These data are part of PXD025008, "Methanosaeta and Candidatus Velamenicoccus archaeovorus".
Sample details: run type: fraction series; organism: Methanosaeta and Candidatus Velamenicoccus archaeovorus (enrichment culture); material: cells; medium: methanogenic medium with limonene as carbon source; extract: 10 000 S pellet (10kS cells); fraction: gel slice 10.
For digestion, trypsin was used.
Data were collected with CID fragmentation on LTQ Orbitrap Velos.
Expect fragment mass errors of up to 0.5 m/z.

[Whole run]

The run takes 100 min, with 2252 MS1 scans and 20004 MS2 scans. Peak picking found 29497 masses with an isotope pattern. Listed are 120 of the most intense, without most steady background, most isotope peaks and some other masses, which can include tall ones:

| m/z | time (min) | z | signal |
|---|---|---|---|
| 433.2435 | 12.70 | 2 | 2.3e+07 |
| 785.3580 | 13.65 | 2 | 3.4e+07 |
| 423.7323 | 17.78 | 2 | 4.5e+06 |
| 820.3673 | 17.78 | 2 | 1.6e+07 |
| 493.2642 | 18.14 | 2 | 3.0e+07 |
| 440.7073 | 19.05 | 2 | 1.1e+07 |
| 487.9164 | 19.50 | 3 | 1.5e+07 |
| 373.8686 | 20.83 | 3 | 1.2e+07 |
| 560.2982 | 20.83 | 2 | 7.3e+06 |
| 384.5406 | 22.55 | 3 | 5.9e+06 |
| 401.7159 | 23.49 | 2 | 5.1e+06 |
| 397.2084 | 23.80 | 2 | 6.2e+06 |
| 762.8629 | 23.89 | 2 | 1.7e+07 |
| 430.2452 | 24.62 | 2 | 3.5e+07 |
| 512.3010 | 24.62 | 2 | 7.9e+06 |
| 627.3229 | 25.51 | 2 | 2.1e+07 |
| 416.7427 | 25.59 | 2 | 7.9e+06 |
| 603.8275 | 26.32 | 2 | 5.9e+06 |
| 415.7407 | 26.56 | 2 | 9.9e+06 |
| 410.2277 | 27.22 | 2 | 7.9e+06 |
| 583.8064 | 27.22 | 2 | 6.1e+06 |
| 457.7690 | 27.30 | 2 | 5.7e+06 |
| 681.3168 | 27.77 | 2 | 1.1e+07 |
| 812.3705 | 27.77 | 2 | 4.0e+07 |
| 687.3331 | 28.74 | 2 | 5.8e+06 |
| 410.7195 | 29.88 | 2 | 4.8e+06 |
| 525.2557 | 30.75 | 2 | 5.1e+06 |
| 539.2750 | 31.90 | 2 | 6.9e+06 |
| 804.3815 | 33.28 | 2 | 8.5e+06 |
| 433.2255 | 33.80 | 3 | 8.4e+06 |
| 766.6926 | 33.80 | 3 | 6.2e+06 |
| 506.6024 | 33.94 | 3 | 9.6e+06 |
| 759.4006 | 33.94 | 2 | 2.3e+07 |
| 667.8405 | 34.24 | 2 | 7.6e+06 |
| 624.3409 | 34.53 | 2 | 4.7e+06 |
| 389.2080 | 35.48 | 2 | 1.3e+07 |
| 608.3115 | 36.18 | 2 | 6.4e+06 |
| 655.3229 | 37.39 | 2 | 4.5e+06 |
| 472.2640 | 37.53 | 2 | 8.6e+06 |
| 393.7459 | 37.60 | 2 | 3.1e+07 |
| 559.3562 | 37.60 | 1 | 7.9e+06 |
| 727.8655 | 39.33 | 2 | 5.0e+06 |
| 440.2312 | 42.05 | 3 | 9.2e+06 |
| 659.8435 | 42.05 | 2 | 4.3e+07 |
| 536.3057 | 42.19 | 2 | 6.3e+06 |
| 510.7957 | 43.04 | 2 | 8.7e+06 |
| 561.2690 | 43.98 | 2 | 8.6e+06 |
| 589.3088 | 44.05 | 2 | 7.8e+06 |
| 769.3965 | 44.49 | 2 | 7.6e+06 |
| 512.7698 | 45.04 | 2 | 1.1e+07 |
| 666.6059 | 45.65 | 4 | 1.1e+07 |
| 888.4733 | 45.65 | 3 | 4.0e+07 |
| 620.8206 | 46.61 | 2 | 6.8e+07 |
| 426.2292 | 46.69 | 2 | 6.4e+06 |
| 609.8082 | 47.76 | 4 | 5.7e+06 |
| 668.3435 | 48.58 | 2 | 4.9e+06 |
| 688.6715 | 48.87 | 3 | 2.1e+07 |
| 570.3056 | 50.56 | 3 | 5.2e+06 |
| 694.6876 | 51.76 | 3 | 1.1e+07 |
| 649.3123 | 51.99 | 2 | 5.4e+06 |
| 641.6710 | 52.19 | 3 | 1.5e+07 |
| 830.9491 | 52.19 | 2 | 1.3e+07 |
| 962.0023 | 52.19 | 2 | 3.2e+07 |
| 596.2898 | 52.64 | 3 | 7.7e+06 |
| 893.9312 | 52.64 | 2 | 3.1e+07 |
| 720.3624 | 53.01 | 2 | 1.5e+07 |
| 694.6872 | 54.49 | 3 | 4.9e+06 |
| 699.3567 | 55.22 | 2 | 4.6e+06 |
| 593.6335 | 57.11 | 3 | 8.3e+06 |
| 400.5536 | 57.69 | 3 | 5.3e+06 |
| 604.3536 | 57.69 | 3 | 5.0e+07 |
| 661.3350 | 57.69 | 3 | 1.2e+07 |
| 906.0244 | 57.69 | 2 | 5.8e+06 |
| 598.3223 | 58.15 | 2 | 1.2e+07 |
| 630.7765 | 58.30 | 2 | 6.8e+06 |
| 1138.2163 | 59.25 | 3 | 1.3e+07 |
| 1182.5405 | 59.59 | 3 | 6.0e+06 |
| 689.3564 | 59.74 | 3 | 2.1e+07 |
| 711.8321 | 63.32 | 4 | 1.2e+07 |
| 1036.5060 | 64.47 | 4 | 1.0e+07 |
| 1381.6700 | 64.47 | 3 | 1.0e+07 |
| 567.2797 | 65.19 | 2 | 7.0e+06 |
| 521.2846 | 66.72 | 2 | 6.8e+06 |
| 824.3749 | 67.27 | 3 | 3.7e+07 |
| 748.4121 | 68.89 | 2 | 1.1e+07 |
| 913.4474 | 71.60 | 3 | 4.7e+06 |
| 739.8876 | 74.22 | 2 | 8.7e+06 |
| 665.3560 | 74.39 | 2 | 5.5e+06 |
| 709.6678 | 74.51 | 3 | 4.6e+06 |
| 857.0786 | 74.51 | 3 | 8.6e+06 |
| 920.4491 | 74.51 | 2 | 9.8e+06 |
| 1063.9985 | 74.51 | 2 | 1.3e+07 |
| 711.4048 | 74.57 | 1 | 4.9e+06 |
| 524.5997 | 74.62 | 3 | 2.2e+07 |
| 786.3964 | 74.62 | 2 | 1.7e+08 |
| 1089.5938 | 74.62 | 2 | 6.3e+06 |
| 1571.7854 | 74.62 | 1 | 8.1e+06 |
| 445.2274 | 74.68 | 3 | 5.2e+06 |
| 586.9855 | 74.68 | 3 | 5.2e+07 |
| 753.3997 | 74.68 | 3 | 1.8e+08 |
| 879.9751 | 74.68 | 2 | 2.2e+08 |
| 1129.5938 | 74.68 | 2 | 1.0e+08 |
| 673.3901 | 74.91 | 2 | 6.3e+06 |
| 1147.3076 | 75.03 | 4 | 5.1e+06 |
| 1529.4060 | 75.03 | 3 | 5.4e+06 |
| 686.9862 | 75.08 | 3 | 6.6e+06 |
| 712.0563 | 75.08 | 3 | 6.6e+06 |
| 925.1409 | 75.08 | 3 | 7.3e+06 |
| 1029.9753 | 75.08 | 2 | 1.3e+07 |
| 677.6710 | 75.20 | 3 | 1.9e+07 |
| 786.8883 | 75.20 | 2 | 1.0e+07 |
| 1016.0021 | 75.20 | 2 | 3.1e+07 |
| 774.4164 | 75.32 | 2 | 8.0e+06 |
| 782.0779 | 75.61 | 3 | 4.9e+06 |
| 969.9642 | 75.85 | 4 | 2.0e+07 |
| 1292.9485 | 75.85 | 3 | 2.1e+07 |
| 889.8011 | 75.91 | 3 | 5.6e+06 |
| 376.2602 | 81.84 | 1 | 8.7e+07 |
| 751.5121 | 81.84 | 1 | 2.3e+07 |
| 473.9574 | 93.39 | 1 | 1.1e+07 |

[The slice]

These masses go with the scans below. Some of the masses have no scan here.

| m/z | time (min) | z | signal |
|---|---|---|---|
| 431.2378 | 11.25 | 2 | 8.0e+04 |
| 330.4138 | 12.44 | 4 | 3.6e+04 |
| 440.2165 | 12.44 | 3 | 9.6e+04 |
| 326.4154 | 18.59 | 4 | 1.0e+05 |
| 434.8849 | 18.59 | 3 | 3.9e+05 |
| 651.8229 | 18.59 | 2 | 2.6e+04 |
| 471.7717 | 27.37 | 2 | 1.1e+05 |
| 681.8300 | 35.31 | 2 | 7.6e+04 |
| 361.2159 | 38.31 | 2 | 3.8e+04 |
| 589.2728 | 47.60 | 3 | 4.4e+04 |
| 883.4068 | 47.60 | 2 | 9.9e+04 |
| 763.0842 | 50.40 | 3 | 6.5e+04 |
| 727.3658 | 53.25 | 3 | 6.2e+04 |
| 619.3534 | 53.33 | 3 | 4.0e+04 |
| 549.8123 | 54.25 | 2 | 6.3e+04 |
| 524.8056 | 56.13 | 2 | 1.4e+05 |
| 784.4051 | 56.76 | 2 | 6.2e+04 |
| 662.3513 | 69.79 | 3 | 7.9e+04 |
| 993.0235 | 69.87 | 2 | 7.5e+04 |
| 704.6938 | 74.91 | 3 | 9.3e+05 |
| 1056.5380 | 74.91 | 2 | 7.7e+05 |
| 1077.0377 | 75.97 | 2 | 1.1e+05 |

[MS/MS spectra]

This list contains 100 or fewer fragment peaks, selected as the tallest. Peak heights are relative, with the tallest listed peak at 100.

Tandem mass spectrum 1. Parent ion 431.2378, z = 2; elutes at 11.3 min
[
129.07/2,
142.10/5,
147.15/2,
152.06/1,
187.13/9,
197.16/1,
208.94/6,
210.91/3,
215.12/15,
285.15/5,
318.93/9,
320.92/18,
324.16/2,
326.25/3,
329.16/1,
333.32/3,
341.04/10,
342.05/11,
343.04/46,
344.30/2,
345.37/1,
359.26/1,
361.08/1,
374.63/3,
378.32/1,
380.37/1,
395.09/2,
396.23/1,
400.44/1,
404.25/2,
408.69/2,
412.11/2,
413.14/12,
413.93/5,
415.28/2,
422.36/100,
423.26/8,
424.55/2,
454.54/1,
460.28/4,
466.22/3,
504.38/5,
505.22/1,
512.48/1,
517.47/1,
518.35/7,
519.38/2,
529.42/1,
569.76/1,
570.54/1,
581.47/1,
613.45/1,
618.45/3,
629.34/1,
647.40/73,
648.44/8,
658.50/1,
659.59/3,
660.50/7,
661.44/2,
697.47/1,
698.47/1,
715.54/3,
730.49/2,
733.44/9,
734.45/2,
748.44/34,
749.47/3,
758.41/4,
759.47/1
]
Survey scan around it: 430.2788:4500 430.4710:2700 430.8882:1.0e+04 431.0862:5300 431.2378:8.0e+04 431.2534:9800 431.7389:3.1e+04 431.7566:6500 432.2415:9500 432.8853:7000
Peptide: ITENASVK, probability 0.99
Assignments: 422.36 [precursor-H2O(2+)], 647.40 [y(6)], 748.44 [y(7)], 215.12 [b(2)], 187.13 [a(2)], 648.44 [y(6) iso1], 518.35 [y(5)], 326.25 [b(3)-H2O], 749.47 [y(7) iso1], 715.54 [b(7)], 333.32 [y(3)], 344.30 [b(3)], 519.38 [y(5) iso1], 730.49 [y(7)-H2O]

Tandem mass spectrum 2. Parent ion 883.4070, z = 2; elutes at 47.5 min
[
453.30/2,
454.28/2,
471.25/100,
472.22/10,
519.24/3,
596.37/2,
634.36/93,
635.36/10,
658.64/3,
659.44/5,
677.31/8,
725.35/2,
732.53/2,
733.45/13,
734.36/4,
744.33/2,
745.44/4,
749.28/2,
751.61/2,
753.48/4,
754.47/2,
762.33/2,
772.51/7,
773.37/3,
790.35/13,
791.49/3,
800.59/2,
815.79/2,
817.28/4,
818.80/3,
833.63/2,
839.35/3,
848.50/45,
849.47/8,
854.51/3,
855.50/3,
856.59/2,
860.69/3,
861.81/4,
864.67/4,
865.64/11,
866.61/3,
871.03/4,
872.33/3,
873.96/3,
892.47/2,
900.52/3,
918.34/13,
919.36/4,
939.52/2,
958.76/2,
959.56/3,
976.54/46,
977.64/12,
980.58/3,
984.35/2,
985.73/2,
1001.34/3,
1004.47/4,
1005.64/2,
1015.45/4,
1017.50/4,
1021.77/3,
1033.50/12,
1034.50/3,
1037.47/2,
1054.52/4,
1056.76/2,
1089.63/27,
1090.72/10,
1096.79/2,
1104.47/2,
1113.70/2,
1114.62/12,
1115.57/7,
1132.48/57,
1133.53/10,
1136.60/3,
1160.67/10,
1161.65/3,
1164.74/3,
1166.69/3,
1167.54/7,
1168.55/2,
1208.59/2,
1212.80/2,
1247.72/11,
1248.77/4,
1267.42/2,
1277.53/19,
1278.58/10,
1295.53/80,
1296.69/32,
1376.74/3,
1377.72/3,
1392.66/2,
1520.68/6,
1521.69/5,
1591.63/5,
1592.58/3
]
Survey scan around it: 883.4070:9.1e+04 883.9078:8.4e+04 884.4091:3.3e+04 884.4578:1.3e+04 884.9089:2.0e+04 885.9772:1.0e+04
Peptide: MEEESALQDVYPGAAR, probability 0.99
Assignments: 471.25 [y(5)], 634.36 [y(6)], 1295.53 [b(11)], 1132.48 [b(10)], 976.54 [y(9)], 848.50 [y(8)], 1296.69 [b(11) iso1], 1089.63 [y(10)], 1277.53 [b(11)-H2O], 790.35 [b(7)], 918.34 [b(8)], 733.45 [y(7)], 977.64 [y(9) iso1], 1114.62 [b(10)-H2O], 1033.50 [b(9)], 1247.72 [y(12)], 1160.67 [y(11)], 472.22 [y(5) iso1], 1133.53 [b(10) iso1], 1090.72 [y(10) iso1], 635.36 [y(6) iso1], 677.31 [b(6)], 849.47 [y(8) iso1], 1520.68 [b(14)], 1521.69 [b(14) iso1], 1248.77 [y(12) iso1], 734.36 [y(7) iso1], 1015.45 [b(9)-H2O], 919.36 [b(8) iso1], 1376.74 [y(13)], 959.56 [y(9)-NH3], 1161.65 [y(11) iso1], 519.24 [b(4)], 791.49 [b(7) iso1], 900.52 [b(8)-H2O], 1377.72 [y(13) iso1], 1034.50 [b(9) iso1], 762.33 [a(7)], 454.28 [y(5)-NH3], 453.30 [y(5)-H2O], 1392.66 [b(12)]

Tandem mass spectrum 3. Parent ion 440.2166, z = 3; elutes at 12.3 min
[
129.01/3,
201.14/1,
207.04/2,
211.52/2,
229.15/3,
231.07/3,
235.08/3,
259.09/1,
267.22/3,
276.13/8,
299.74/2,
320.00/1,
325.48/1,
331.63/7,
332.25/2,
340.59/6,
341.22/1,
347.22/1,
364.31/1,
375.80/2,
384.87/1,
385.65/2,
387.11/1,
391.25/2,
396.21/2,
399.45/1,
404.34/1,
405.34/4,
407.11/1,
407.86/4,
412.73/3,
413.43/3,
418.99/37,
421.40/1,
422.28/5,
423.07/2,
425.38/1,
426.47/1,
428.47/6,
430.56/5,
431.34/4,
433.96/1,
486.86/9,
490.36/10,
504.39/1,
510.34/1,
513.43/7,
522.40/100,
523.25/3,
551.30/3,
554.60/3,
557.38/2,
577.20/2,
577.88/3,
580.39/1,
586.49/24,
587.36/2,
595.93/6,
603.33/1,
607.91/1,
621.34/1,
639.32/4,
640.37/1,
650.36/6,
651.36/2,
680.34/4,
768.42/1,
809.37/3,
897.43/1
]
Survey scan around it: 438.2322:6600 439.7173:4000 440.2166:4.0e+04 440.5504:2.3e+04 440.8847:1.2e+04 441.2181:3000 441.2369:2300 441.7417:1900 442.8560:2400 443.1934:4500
Peptide: FKAYEEEM(+15.99)KK, probability 0.99
Assignments: 522.40 [y(8)(2+)], 586.49 [y(9)(2+)], 486.86 [y(7)(2+)], 276.13 [b(2)], 340.59 [y(5)(2+)], 422.28 [y(3)], 639.32 [b(5)], 680.34 [y(5)], 551.30 [y(4)], 809.37 [y(6)], 640.37 [b(5) iso1]

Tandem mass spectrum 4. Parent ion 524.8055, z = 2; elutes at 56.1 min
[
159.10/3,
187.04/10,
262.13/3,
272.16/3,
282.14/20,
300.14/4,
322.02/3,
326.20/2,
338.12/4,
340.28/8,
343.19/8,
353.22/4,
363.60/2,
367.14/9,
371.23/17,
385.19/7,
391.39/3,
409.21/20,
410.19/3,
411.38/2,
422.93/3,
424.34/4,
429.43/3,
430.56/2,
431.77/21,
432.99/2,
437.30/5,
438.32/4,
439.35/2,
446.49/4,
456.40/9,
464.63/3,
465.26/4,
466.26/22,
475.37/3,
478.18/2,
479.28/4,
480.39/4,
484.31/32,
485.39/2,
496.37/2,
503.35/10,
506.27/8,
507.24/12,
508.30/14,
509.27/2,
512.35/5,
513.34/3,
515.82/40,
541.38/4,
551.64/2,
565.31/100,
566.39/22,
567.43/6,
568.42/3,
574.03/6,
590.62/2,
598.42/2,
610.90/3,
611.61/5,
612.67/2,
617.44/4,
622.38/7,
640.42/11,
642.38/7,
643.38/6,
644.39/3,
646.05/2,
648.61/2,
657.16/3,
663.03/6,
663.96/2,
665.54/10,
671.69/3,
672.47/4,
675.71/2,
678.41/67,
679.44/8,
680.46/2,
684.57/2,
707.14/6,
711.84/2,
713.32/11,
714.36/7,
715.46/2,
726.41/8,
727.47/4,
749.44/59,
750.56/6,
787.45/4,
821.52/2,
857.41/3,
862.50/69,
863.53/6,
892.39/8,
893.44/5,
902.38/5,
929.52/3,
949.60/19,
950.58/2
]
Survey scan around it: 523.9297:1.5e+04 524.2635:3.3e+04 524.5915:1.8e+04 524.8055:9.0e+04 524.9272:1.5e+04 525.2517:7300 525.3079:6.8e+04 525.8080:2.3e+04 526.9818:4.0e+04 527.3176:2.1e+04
Peptide: VSLALGVFDK, probability 0.99
Assignments: 565.31 [y(5)], 862.50 [y(8)], 678.41 [y(6)], 749.44 [y(7)], 515.82 [precursor-H2O(2+)], 484.31 [b(5)], 466.26 [b(5)-H2O or y(9)-H2O(2+)], 566.39 [y(5) iso1], 431.77 [y(8)(2+)], 282.14 [b(3)-H2O], 409.21 [y(3)], 949.60 [y(9)], 371.23 [b(4)], 508.30 [y(4)], 640.42 [b(7)], 187.04 [b(2)], 679.44 [y(6) iso1], 622.38 [b(7)-H2O], 863.53 [y(8) iso1], 750.56 [y(7) iso1], 300.14 [b(3)], 353.22 [b(4)-H2O], 787.45 [b(8)], 541.38 [b(6)], 410.19 [y(3) iso1], 262.13 [y(2)], 272.16 [a(3)], 159.10 [a(2)], 509.27 [y(4) iso1], 485.39 [b(5) iso1], 950.58 [y(9) iso1]

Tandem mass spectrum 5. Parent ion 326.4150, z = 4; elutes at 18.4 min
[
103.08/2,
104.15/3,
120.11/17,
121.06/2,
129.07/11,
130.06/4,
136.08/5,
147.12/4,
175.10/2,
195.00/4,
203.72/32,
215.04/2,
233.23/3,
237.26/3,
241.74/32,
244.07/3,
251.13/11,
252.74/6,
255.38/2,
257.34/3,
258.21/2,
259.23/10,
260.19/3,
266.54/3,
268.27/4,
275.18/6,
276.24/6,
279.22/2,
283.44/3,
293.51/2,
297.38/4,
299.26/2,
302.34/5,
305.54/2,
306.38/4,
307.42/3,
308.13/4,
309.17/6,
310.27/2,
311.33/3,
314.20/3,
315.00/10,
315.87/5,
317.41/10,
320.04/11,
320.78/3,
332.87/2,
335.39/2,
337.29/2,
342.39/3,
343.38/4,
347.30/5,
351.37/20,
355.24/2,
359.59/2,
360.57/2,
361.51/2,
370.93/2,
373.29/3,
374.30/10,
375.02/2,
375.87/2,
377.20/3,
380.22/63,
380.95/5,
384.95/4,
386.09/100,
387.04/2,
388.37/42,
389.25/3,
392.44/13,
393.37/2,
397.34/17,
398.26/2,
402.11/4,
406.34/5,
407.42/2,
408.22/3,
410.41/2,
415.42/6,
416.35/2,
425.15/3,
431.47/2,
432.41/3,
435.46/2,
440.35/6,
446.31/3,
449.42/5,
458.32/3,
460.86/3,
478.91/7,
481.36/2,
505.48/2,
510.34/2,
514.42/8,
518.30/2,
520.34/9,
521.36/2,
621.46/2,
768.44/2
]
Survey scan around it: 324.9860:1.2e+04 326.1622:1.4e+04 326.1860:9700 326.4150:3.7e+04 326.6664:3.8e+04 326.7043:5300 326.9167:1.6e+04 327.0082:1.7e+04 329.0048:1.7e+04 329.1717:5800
Peptide: FKAYEEEMKK, probability 0.99
Assignments: 386.09 [y(9)(3+)], 388.37 [y(3)-H2O or y(6)-H2O(2+)], 203.72 [y(3)(2+)], 397.34 [y(6)(2+)], 120.11 [imm. F], 129.07 [y(1)-H2O], 320.04 [b(5)(2+)], 259.23 [b(2)-NH3 or y(6)-H2O(3+)], 276.24 [b(2)], 275.18 [y(2)], 347.30 [b(3)], 406.34 [y(3)], 136.08 [imm. Y], 147.12 [y(1)], 104.15 [imm. M], 510.34 [b(4)], 407.42 [y(3) iso1]

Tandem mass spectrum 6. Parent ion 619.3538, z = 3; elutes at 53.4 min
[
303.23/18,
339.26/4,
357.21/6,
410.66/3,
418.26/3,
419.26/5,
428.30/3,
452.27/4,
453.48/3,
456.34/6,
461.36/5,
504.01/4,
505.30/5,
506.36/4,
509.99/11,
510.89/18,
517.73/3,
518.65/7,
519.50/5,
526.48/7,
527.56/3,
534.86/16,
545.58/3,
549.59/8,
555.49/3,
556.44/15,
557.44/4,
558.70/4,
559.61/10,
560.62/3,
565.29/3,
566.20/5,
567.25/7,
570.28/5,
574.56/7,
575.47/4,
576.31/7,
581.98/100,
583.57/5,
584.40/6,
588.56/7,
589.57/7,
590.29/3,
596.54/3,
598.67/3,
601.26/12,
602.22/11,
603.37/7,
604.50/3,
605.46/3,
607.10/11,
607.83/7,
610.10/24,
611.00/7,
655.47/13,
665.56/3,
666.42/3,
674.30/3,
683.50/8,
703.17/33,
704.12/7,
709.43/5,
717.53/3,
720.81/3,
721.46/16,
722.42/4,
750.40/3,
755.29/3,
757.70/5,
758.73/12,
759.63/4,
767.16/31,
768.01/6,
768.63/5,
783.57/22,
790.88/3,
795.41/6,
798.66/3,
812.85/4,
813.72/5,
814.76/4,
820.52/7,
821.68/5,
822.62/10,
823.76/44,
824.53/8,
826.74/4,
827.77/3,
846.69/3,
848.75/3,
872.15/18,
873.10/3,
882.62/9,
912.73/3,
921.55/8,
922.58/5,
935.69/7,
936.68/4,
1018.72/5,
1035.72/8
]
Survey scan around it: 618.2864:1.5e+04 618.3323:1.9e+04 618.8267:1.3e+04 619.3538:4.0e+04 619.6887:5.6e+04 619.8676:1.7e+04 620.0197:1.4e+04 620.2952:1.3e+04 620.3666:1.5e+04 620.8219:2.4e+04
Peptide: LPLQGTVLITVTDSDKR, probability 0.99
Assignments: 581.98 [y(16)(3+)], 823.76 [y(15)(2+)], 703.17 [y(13)(2+)], 767.16 [y(14)(2+)], 610.10 [b(12)-H2O(2+)], 303.23 [y(2)], 872.15 [y(16)(2+)], 721.46 [y(6)], 509.99 [b(10)-H2O(2+)], 559.61 [b(11)-H2O(2+)], 822.62 [b(8)], 921.55 [y(8)], 935.69 [b(9)], 820.52 [y(7)], 922.58 [y(8) iso1], 505.30 [y(4)], 709.43 [b(7)], 821.68 [y(7) iso1], 936.68 [b(9) iso1], 722.42 [y(6) iso1], 418.26 [y(3)]

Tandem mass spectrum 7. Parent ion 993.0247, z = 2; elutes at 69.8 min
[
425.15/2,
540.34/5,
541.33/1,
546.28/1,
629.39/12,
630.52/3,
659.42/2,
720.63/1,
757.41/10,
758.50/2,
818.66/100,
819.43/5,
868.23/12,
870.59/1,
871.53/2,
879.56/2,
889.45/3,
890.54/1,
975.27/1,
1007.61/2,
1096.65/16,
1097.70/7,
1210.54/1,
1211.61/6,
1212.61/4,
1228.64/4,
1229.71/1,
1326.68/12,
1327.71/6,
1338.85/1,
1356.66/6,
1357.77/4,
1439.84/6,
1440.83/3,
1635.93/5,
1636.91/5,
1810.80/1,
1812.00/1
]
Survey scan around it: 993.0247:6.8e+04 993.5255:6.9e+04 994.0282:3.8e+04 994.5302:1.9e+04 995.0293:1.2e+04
Peptide: SYVPVIDDPEIQPIMLR, probability 0.99
Assignments: 818.66 [y(14)(2+)], 1096.65 [y(9)], 1326.68 [y(11)], 868.23 [y(15)(2+)], 629.39 [y(5)], 757.41 [y(6)], 1097.70 [y(9) iso1], 1327.71 [y(11) iso1], 1439.84 [y(12)], 1356.66 [b(12)], 1635.93 [y(14)], 1636.91 [y(14) iso1], 1228.64 [b(11)], 1357.77 [b(12) iso1], 630.52 [y(5) iso1], 1440.83 [y(12) iso1], 889.45 [b(8)], 758.50 [y(6) iso1], 659.42 [b(6)], 871.53 [b(8)-H2O], 1229.71 [b(11) iso1], 546.28 [b(5)], 870.59 [y(7)], 890.54 [b(8) iso1]

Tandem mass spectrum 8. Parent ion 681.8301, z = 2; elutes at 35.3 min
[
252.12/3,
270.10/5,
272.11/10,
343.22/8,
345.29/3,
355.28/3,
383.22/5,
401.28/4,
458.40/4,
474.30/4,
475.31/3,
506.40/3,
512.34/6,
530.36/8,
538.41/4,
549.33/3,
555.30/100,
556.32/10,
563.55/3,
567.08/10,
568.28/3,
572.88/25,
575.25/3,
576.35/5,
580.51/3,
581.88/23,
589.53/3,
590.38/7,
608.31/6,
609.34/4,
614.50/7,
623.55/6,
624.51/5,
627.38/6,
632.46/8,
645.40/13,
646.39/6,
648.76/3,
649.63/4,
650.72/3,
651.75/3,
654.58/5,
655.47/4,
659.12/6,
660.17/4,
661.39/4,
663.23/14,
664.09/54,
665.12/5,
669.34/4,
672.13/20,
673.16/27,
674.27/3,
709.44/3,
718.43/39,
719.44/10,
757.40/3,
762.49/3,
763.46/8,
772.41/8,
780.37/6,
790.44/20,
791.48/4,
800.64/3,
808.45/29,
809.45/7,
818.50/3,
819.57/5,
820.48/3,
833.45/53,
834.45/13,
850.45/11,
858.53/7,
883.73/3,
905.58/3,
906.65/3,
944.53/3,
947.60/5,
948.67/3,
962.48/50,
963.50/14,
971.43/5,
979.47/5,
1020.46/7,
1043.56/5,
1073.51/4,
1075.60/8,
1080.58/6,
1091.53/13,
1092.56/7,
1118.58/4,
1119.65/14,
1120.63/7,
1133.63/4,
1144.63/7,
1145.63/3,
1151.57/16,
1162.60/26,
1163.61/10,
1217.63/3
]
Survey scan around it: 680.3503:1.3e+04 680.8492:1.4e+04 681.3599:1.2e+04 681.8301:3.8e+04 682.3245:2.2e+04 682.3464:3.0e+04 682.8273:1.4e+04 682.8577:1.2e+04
Peptide: VTSLEDYPDAPR, probability 0.99
Assignments: 555.30 [y(5)], 833.45 [y(7)], 962.48 [y(8)], 718.43 [y(6)], 808.45 [b(7)], 673.16 [precursor-H2O(2+)], 1162.60 [y(10)], 572.88 [y(10)-H2O(2+)], 581.88 [y(10)(2+)], 790.44 [b(7)-H2O], 963.50 [y(8) iso1], 645.40 [b(6)], 1091.53 [b(10)], 834.45 [y(7) iso1], 1163.61 [y(10) iso1], 272.11 [y(2)], 719.44 [y(6) iso1], 556.32 [y(5) iso1], 530.36 [b(5)], 632.46 [y(11)(2+)], 1075.60 [y(9)], 343.22 [y(3)], 1020.46 [b(9)], 809.45 [b(7) iso1], 1092.56 [b(10) iso1], 1144.63 [y(10)-H2O], 646.39 [b(6) iso1], 512.34 [b(5)-H2O], 627.38 [b(6)-H2O], 383.22 [b(4)-H2O], 1073.51 [b(10)-H2O], 458.40 [y(4)], 401.28 [b(4)], 791.48 [b(7)-H2O iso1], 944.53 [y(8)-H2O], 905.58 [b(8)]

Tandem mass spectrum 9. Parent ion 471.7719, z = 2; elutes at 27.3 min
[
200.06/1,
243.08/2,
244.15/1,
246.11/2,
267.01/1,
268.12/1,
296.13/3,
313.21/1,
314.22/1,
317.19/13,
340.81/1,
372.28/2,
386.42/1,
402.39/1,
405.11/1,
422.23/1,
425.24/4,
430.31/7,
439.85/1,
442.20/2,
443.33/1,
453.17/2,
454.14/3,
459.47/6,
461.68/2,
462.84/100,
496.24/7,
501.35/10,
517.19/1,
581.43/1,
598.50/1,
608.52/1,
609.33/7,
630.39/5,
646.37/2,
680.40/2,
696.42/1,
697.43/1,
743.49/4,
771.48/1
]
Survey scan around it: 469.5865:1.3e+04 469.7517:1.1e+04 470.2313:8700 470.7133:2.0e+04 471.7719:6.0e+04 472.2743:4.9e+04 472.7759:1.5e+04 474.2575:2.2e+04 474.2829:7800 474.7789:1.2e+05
Peptide: QALEAIAAR, probability 0.99
Assignments: 462.84 [precursor-H2O(2+)], 317.19 [y(3)], 501.35 [y(5)], 430.31 [y(4)], 496.24 [b(5)-NH3], 609.33 [b(6)-NH3], 630.39 [y(6)], 743.49 [y(7)], 425.24 [b(4)-NH3], 296.13 [b(3)-NH3], 680.40 [b(7)-NH3], 246.11 [y(2)], 372.28 [y(7)(2+)]

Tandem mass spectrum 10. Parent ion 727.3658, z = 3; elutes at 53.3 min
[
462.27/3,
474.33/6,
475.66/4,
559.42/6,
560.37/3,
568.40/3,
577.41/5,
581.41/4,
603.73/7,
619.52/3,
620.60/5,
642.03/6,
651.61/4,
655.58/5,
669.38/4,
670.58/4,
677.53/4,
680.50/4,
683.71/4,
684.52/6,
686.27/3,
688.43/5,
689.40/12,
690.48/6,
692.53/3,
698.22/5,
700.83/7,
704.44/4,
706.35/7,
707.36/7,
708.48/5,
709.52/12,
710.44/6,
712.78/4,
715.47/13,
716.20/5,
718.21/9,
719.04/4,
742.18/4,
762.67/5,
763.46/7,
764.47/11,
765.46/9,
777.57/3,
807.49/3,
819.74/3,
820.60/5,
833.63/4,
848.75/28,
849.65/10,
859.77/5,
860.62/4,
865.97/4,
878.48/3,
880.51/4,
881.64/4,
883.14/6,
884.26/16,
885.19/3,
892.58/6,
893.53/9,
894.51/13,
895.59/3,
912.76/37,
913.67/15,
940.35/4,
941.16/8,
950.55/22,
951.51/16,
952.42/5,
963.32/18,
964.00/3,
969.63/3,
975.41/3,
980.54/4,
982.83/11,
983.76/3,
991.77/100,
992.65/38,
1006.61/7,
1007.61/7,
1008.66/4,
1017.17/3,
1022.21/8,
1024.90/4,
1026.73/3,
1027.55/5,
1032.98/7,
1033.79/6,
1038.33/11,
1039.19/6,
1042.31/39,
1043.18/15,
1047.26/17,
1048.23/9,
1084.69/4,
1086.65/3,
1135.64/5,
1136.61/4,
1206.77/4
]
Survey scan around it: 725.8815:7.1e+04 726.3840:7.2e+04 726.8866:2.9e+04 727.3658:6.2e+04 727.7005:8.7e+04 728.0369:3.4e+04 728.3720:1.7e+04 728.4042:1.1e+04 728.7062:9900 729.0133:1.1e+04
Peptide: PTGTGAGGVSIFGKPFEDEVSK, probability 0.99
Assignments: 991.77 [y(20)(2+)], 1042.31 [y(21)(2+)], 912.76 [y(18)(2+)], 848.75 [y(16)(2+)], 950.55 [y(8)], 963.32 [y(19)(2+)], 884.26 [y(17)(2+)], 951.51 [y(8) iso1], 706.35 [y(6)], 577.41 [y(5)], 1135.64 [y(10)], 1136.61 [y(10) iso1], 462.27 [y(4)]

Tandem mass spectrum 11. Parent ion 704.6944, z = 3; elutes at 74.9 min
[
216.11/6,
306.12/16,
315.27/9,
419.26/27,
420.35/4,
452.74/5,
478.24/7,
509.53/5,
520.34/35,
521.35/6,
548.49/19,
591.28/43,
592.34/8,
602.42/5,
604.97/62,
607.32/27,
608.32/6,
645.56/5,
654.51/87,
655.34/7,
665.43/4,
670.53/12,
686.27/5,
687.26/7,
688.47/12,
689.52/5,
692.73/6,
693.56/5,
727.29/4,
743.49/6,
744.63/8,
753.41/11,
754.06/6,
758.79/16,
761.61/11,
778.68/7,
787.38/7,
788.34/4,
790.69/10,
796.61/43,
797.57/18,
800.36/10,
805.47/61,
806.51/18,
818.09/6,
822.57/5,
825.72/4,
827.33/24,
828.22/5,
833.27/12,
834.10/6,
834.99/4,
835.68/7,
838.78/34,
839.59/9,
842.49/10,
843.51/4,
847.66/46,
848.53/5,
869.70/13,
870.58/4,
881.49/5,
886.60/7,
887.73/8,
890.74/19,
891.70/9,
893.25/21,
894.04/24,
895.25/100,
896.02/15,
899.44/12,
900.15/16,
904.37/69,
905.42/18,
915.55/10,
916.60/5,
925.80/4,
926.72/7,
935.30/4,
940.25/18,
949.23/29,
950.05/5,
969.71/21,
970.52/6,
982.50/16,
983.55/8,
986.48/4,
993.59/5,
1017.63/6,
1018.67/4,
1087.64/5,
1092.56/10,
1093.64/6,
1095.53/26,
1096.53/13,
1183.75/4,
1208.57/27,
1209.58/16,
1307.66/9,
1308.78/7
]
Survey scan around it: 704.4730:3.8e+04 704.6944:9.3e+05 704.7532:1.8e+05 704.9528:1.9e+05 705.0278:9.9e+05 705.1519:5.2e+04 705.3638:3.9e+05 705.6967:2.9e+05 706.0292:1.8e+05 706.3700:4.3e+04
Peptide: SQVYEPDYLIVVDATLMR, probability 0.99
Assignments: 895.25 [b(16)-H2O(2+)], 654.51 [b(11)(2+)], 904.37 [y(8) or b(16)(2+)], 604.97 [b(10)(2+)], 805.47 [y(7)], 847.66 [b(15)(2+)], 591.28 [y(5)], 796.61 [b(14)(2+)], 520.34 [y(4)], 838.78 [b(15)-H2O(2+)], 949.23 [y(16)(2+)], 607.32 [b(5)], 1208.57 [b(10)], 419.26 [y(3)], 1095.53 [b(9)], 969.71 [b(17)(2+)], 548.49 [b(9)(2+)], 806.51 [y(7) iso1], 306.12 [y(2)], 982.50 [b(8)], 1209.58 [b(10) iso1], 1096.53 [b(9) iso1], 899.44 [y(15)(2+)], 761.61 [b(13)(2+)], 753.41 [y(13)(2+)], 1307.66 [b(11)], 315.27 [b(3)], 983.55 [b(8) iso1], 592.34 [y(5) iso1], 886.60 [y(8)-H2O], 1308.78 [b(11) iso1], 478.24 [b(4)], 521.35 [y(4) iso1], 1017.63 [y(9)], 608.32 [b(5) iso1], 216.11 [b(2)], 818.09 [y(14)(2+)], 509.53 [y(9)(2+)], 452.74 [y(8)(2+)], 1018.67 [y(9) iso1], 420.35 [y(3) iso1]

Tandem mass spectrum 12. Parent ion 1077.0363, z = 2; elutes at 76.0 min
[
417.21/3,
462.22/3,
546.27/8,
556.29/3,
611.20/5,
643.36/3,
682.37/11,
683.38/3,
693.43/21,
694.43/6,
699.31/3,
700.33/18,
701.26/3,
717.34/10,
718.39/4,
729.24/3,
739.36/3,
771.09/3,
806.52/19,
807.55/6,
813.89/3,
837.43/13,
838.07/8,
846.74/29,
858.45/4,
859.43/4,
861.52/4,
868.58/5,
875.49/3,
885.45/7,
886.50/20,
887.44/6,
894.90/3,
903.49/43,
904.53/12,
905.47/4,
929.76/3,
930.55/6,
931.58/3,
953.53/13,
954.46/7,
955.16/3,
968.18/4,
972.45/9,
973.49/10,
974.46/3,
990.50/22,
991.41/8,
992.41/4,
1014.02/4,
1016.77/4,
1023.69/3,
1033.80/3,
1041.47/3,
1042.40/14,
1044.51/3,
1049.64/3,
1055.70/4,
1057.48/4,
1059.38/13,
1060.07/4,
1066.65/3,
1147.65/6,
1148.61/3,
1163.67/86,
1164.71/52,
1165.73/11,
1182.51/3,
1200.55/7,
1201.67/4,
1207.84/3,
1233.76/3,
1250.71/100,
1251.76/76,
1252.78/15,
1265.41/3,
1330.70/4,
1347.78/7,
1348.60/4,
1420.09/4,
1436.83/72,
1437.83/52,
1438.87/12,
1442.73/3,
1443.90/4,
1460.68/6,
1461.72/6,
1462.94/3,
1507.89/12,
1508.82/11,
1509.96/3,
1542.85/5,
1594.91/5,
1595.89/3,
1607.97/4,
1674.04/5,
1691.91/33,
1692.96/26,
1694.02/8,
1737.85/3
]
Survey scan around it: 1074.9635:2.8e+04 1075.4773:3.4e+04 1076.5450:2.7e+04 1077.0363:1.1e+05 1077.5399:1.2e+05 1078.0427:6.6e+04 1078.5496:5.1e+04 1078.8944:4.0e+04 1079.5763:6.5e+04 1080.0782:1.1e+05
Peptide: FAENPSAWSPLFLFEEIR, probability 0.99
Assignments: 1250.71 [y(10)], 1163.67 [y(9)], 1251.76 [y(10) iso1], 1436.83 [y(11)], 1164.71 [y(9) iso1], 1437.83 [y(11) iso1], 903.49 [b(8)], 1691.91 [y(14)], 846.74 [y(14)(2+)], 1692.96 [y(14) iso1], 990.50 [b(9)], 693.43 [y(5)], 886.50 [b(8)-NH3], 806.52 [y(6)], 700.33 [b(7)-NH3], 953.53 [y(7)], 837.43 [y(14)-H2O(2+)], 904.53 [b(8) iso1], 1507.89 [y(12)], 1508.82 [y(12) iso1], 973.49 [b(9)-NH3], 717.34 [b(7)], 972.45 [b(9)-H2O], 991.41 [b(9) iso1], 546.27 [y(4)], 885.45 [b(8)-H2O], 1200.55 [b(11)], 954.46 [y(7) iso1], 1347.78 [b(12)], 887.44 [b(8)-NH3 iso1], 1461.72 [b(13) iso1], 1460.68 [b(13)], 807.55 [y(6) iso1], 694.43 [y(5) iso1], 1594.91 [y(13)], 1201.67 [b(11) iso1], 718.39 [b(7) iso1], 1607.97 [b(14)], 1330.70 [b(12)-NH3], 1348.60 [b(12) iso1], 875.49 [a(8)], 462.22 [b(4)], 1595.89 [y(13) iso1], 1442.73 [b(13)-H2O], 417.21 [y(3)], 1049.64 [y(8)-NH3], 974.46 [b(9)-NH3 iso1], 701.26 [b(7)-NH3 iso1], 699.31 [b(7)-H2O], 1066.65 [y(8)], 1233.76 [y(10)-NH3]

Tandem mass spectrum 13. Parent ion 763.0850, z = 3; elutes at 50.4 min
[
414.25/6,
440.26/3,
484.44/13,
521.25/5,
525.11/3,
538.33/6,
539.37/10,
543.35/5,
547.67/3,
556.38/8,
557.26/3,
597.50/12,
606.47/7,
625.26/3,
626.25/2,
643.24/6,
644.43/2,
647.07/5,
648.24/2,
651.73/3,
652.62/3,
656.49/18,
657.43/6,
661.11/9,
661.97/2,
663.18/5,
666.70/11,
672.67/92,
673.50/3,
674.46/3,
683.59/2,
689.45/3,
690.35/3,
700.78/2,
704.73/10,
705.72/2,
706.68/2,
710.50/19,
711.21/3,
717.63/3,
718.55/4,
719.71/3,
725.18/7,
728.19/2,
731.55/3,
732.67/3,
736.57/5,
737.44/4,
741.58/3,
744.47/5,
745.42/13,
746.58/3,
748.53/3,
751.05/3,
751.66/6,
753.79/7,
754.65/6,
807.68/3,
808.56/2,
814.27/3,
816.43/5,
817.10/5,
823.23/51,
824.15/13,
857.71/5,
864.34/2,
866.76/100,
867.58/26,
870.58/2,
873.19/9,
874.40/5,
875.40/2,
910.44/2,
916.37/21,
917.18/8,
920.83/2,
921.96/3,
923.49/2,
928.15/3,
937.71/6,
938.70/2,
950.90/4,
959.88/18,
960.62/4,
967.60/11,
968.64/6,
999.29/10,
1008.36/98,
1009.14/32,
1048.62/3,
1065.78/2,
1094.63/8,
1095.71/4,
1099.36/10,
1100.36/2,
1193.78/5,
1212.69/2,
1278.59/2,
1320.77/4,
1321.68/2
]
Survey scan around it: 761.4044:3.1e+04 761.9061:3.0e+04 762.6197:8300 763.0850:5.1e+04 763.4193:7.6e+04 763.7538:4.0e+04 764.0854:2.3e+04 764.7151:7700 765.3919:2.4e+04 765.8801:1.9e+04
Peptide: TGNPSVSPVRVPEPTLLEPAAR, probability 0.99
Assignments: 866.76 [y(16)(2+)], 1008.36 [y(19)(2+)], 672.67 [y(19)(3+)], 823.23 [y(15)(2+)], 916.37 [y(17)(2+)], 710.50 [y(20)(3+)], 656.49 [y(6)], 959.88 [y(18)(2+)], 484.44 [y(9)(2+)], 597.50 [y(11)(2+)], 967.60 [y(9)], 999.29 [y(19)-H2O(2+)], 661.11 [b(13)(2+)], 873.19 [b(17)(2+)], 1094.63 [b(11)], 556.38 [b(6)], 414.25 [y(4)], 657.43 [y(6) iso1], 968.64 [y(9) iso1], 543.35 [y(5)], 1193.78 [y(11)], 1095.71 [b(11) iso1], 1320.77 [b(13)], 557.26 [b(6) iso1], 1321.68 [b(13) iso1], 870.58 [y(8)]

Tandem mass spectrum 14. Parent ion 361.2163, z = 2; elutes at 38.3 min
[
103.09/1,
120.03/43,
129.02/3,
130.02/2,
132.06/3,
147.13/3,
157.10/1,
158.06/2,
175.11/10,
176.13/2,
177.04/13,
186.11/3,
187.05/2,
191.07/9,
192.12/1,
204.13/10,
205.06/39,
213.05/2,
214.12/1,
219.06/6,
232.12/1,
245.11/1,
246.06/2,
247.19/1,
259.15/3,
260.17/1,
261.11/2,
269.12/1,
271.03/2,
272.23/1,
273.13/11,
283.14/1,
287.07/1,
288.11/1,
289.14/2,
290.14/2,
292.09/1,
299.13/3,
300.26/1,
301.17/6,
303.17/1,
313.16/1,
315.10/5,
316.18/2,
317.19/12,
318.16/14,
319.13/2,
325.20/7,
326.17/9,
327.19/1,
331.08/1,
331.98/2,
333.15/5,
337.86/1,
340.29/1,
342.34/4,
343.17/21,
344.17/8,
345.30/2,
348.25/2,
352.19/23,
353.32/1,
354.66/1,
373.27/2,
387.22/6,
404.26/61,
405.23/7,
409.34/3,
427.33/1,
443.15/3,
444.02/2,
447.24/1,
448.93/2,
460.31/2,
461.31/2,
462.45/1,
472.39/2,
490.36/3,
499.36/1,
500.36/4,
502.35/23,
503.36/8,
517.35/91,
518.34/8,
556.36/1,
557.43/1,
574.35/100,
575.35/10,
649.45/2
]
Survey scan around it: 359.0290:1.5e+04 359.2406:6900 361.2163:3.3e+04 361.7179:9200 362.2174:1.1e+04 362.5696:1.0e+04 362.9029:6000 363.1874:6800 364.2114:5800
Peptide: FGLSIGK, probability 0.99
Assignments: 574.35 [y(6)], 517.35 [y(5)], 404.26 [y(4)], 205.06 [b(2)], 352.19 [precursor-H2O(2+)], 318.16 [b(3)], 177.04 [a(2)], 317.19 [y(3)], 204.13 [y(2)], 575.35 [b(6)], 518.34 [b(5)], 405.23 [b(4)], 147.13 [y(1)], 259.15 [y(5)(2+)], 186.11 [y(2)-H2O]

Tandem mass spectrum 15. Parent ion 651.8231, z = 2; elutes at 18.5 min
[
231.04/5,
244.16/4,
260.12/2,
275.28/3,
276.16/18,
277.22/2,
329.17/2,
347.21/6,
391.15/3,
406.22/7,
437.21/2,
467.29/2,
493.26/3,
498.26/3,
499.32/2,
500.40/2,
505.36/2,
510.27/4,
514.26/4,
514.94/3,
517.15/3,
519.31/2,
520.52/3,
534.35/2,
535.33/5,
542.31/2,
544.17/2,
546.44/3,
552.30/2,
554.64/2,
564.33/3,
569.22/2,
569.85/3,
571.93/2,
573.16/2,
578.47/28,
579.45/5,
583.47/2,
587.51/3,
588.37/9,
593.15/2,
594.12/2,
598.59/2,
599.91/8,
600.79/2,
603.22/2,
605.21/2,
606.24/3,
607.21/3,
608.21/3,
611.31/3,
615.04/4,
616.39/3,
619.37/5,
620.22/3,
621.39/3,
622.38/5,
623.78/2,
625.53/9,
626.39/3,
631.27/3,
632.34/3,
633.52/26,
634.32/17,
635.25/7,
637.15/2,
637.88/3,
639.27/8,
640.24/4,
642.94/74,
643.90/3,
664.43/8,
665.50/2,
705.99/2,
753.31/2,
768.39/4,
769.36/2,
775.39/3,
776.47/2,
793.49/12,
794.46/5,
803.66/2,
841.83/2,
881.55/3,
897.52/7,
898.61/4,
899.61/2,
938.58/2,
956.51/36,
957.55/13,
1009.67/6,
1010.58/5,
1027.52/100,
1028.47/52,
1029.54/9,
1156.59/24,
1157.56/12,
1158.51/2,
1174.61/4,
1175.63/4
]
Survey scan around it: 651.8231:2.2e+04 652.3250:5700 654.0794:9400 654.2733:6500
The same neutral mass as scan 5, at another charge and at about the same time. The peaks in common include scan 5's b(2), b(3), b(4), y(2) and y(3).
Peptide: FKAYEEEMKK, probability 0.99
Assignments: 1027.52 [y(8)], 642.94 [precursor-H2O(2+)], 956.51 [y(7)], 578.47 [y(9)(2+)], 1156.59 [b(9)], 276.16 [b(2)], 957.55 [y(7) iso1], 1157.56 [b(9) iso1], 793.49 [y(6)], 664.43 [y(5)], 639.27 [b(5)], 406.22 [y(3)], 897.52 [b(7)], 347.21 [b(3)], 535.33 [y(4)], 794.46 [y(6) iso1], 622.38 [b(5)-NH3], 640.24 [b(5) iso1], 510.27 [b(4)], 768.39 [b(6)], 898.61 [b(7) iso1], 775.39 [y(6)-H2O], 621.39 [b(5)-H2O], 275.28 [y(2)], 493.26 [b(4)-NH3], 329.17 [b(3)-H2O], 769.36 [b(6) iso1], 665.50 [y(5) iso1]

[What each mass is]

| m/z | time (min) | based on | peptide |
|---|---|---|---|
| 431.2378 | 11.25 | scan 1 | ITENASVK |
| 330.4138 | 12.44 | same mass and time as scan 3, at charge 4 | FKAYEEEM(+15.99)KK |
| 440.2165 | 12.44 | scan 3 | FKAYEEEM(+15.99)KK |
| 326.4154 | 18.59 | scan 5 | FKAYEEEMKK |
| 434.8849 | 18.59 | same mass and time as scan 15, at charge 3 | FKAYEEEMKK |
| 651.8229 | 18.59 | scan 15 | FKAYEEEMKK |
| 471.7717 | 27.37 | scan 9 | QALEAIAAR |
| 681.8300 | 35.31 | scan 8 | VTSLEDYPDAPR |
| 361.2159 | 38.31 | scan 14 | FGLSIGK |
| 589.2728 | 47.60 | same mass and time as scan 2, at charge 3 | MEEESALQDVYPGAAR |
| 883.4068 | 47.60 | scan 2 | MEEESALQDVYPGAAR |
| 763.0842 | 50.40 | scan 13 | TGNPSVSPVRVPEPTLLEPAAR |
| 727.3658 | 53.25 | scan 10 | PTGTGAGGVSIFGKPFEDEVSK |
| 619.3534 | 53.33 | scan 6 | LPLQGTVLITVTDSDKR |
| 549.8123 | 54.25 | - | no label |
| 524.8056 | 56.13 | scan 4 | VSLALGVFDK |
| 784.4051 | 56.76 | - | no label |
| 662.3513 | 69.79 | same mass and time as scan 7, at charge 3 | SYVPVIDDPEIQPIMLR |
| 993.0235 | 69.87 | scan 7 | SYVPVIDDPEIQPIMLR |
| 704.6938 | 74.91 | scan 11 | SQVYEPDYLIVVDATLMR |
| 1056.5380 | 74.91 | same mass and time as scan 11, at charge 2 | SQVYEPDYLIVVDATLMR |
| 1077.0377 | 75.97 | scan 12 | FAENPSAWSPLFLFEEIR |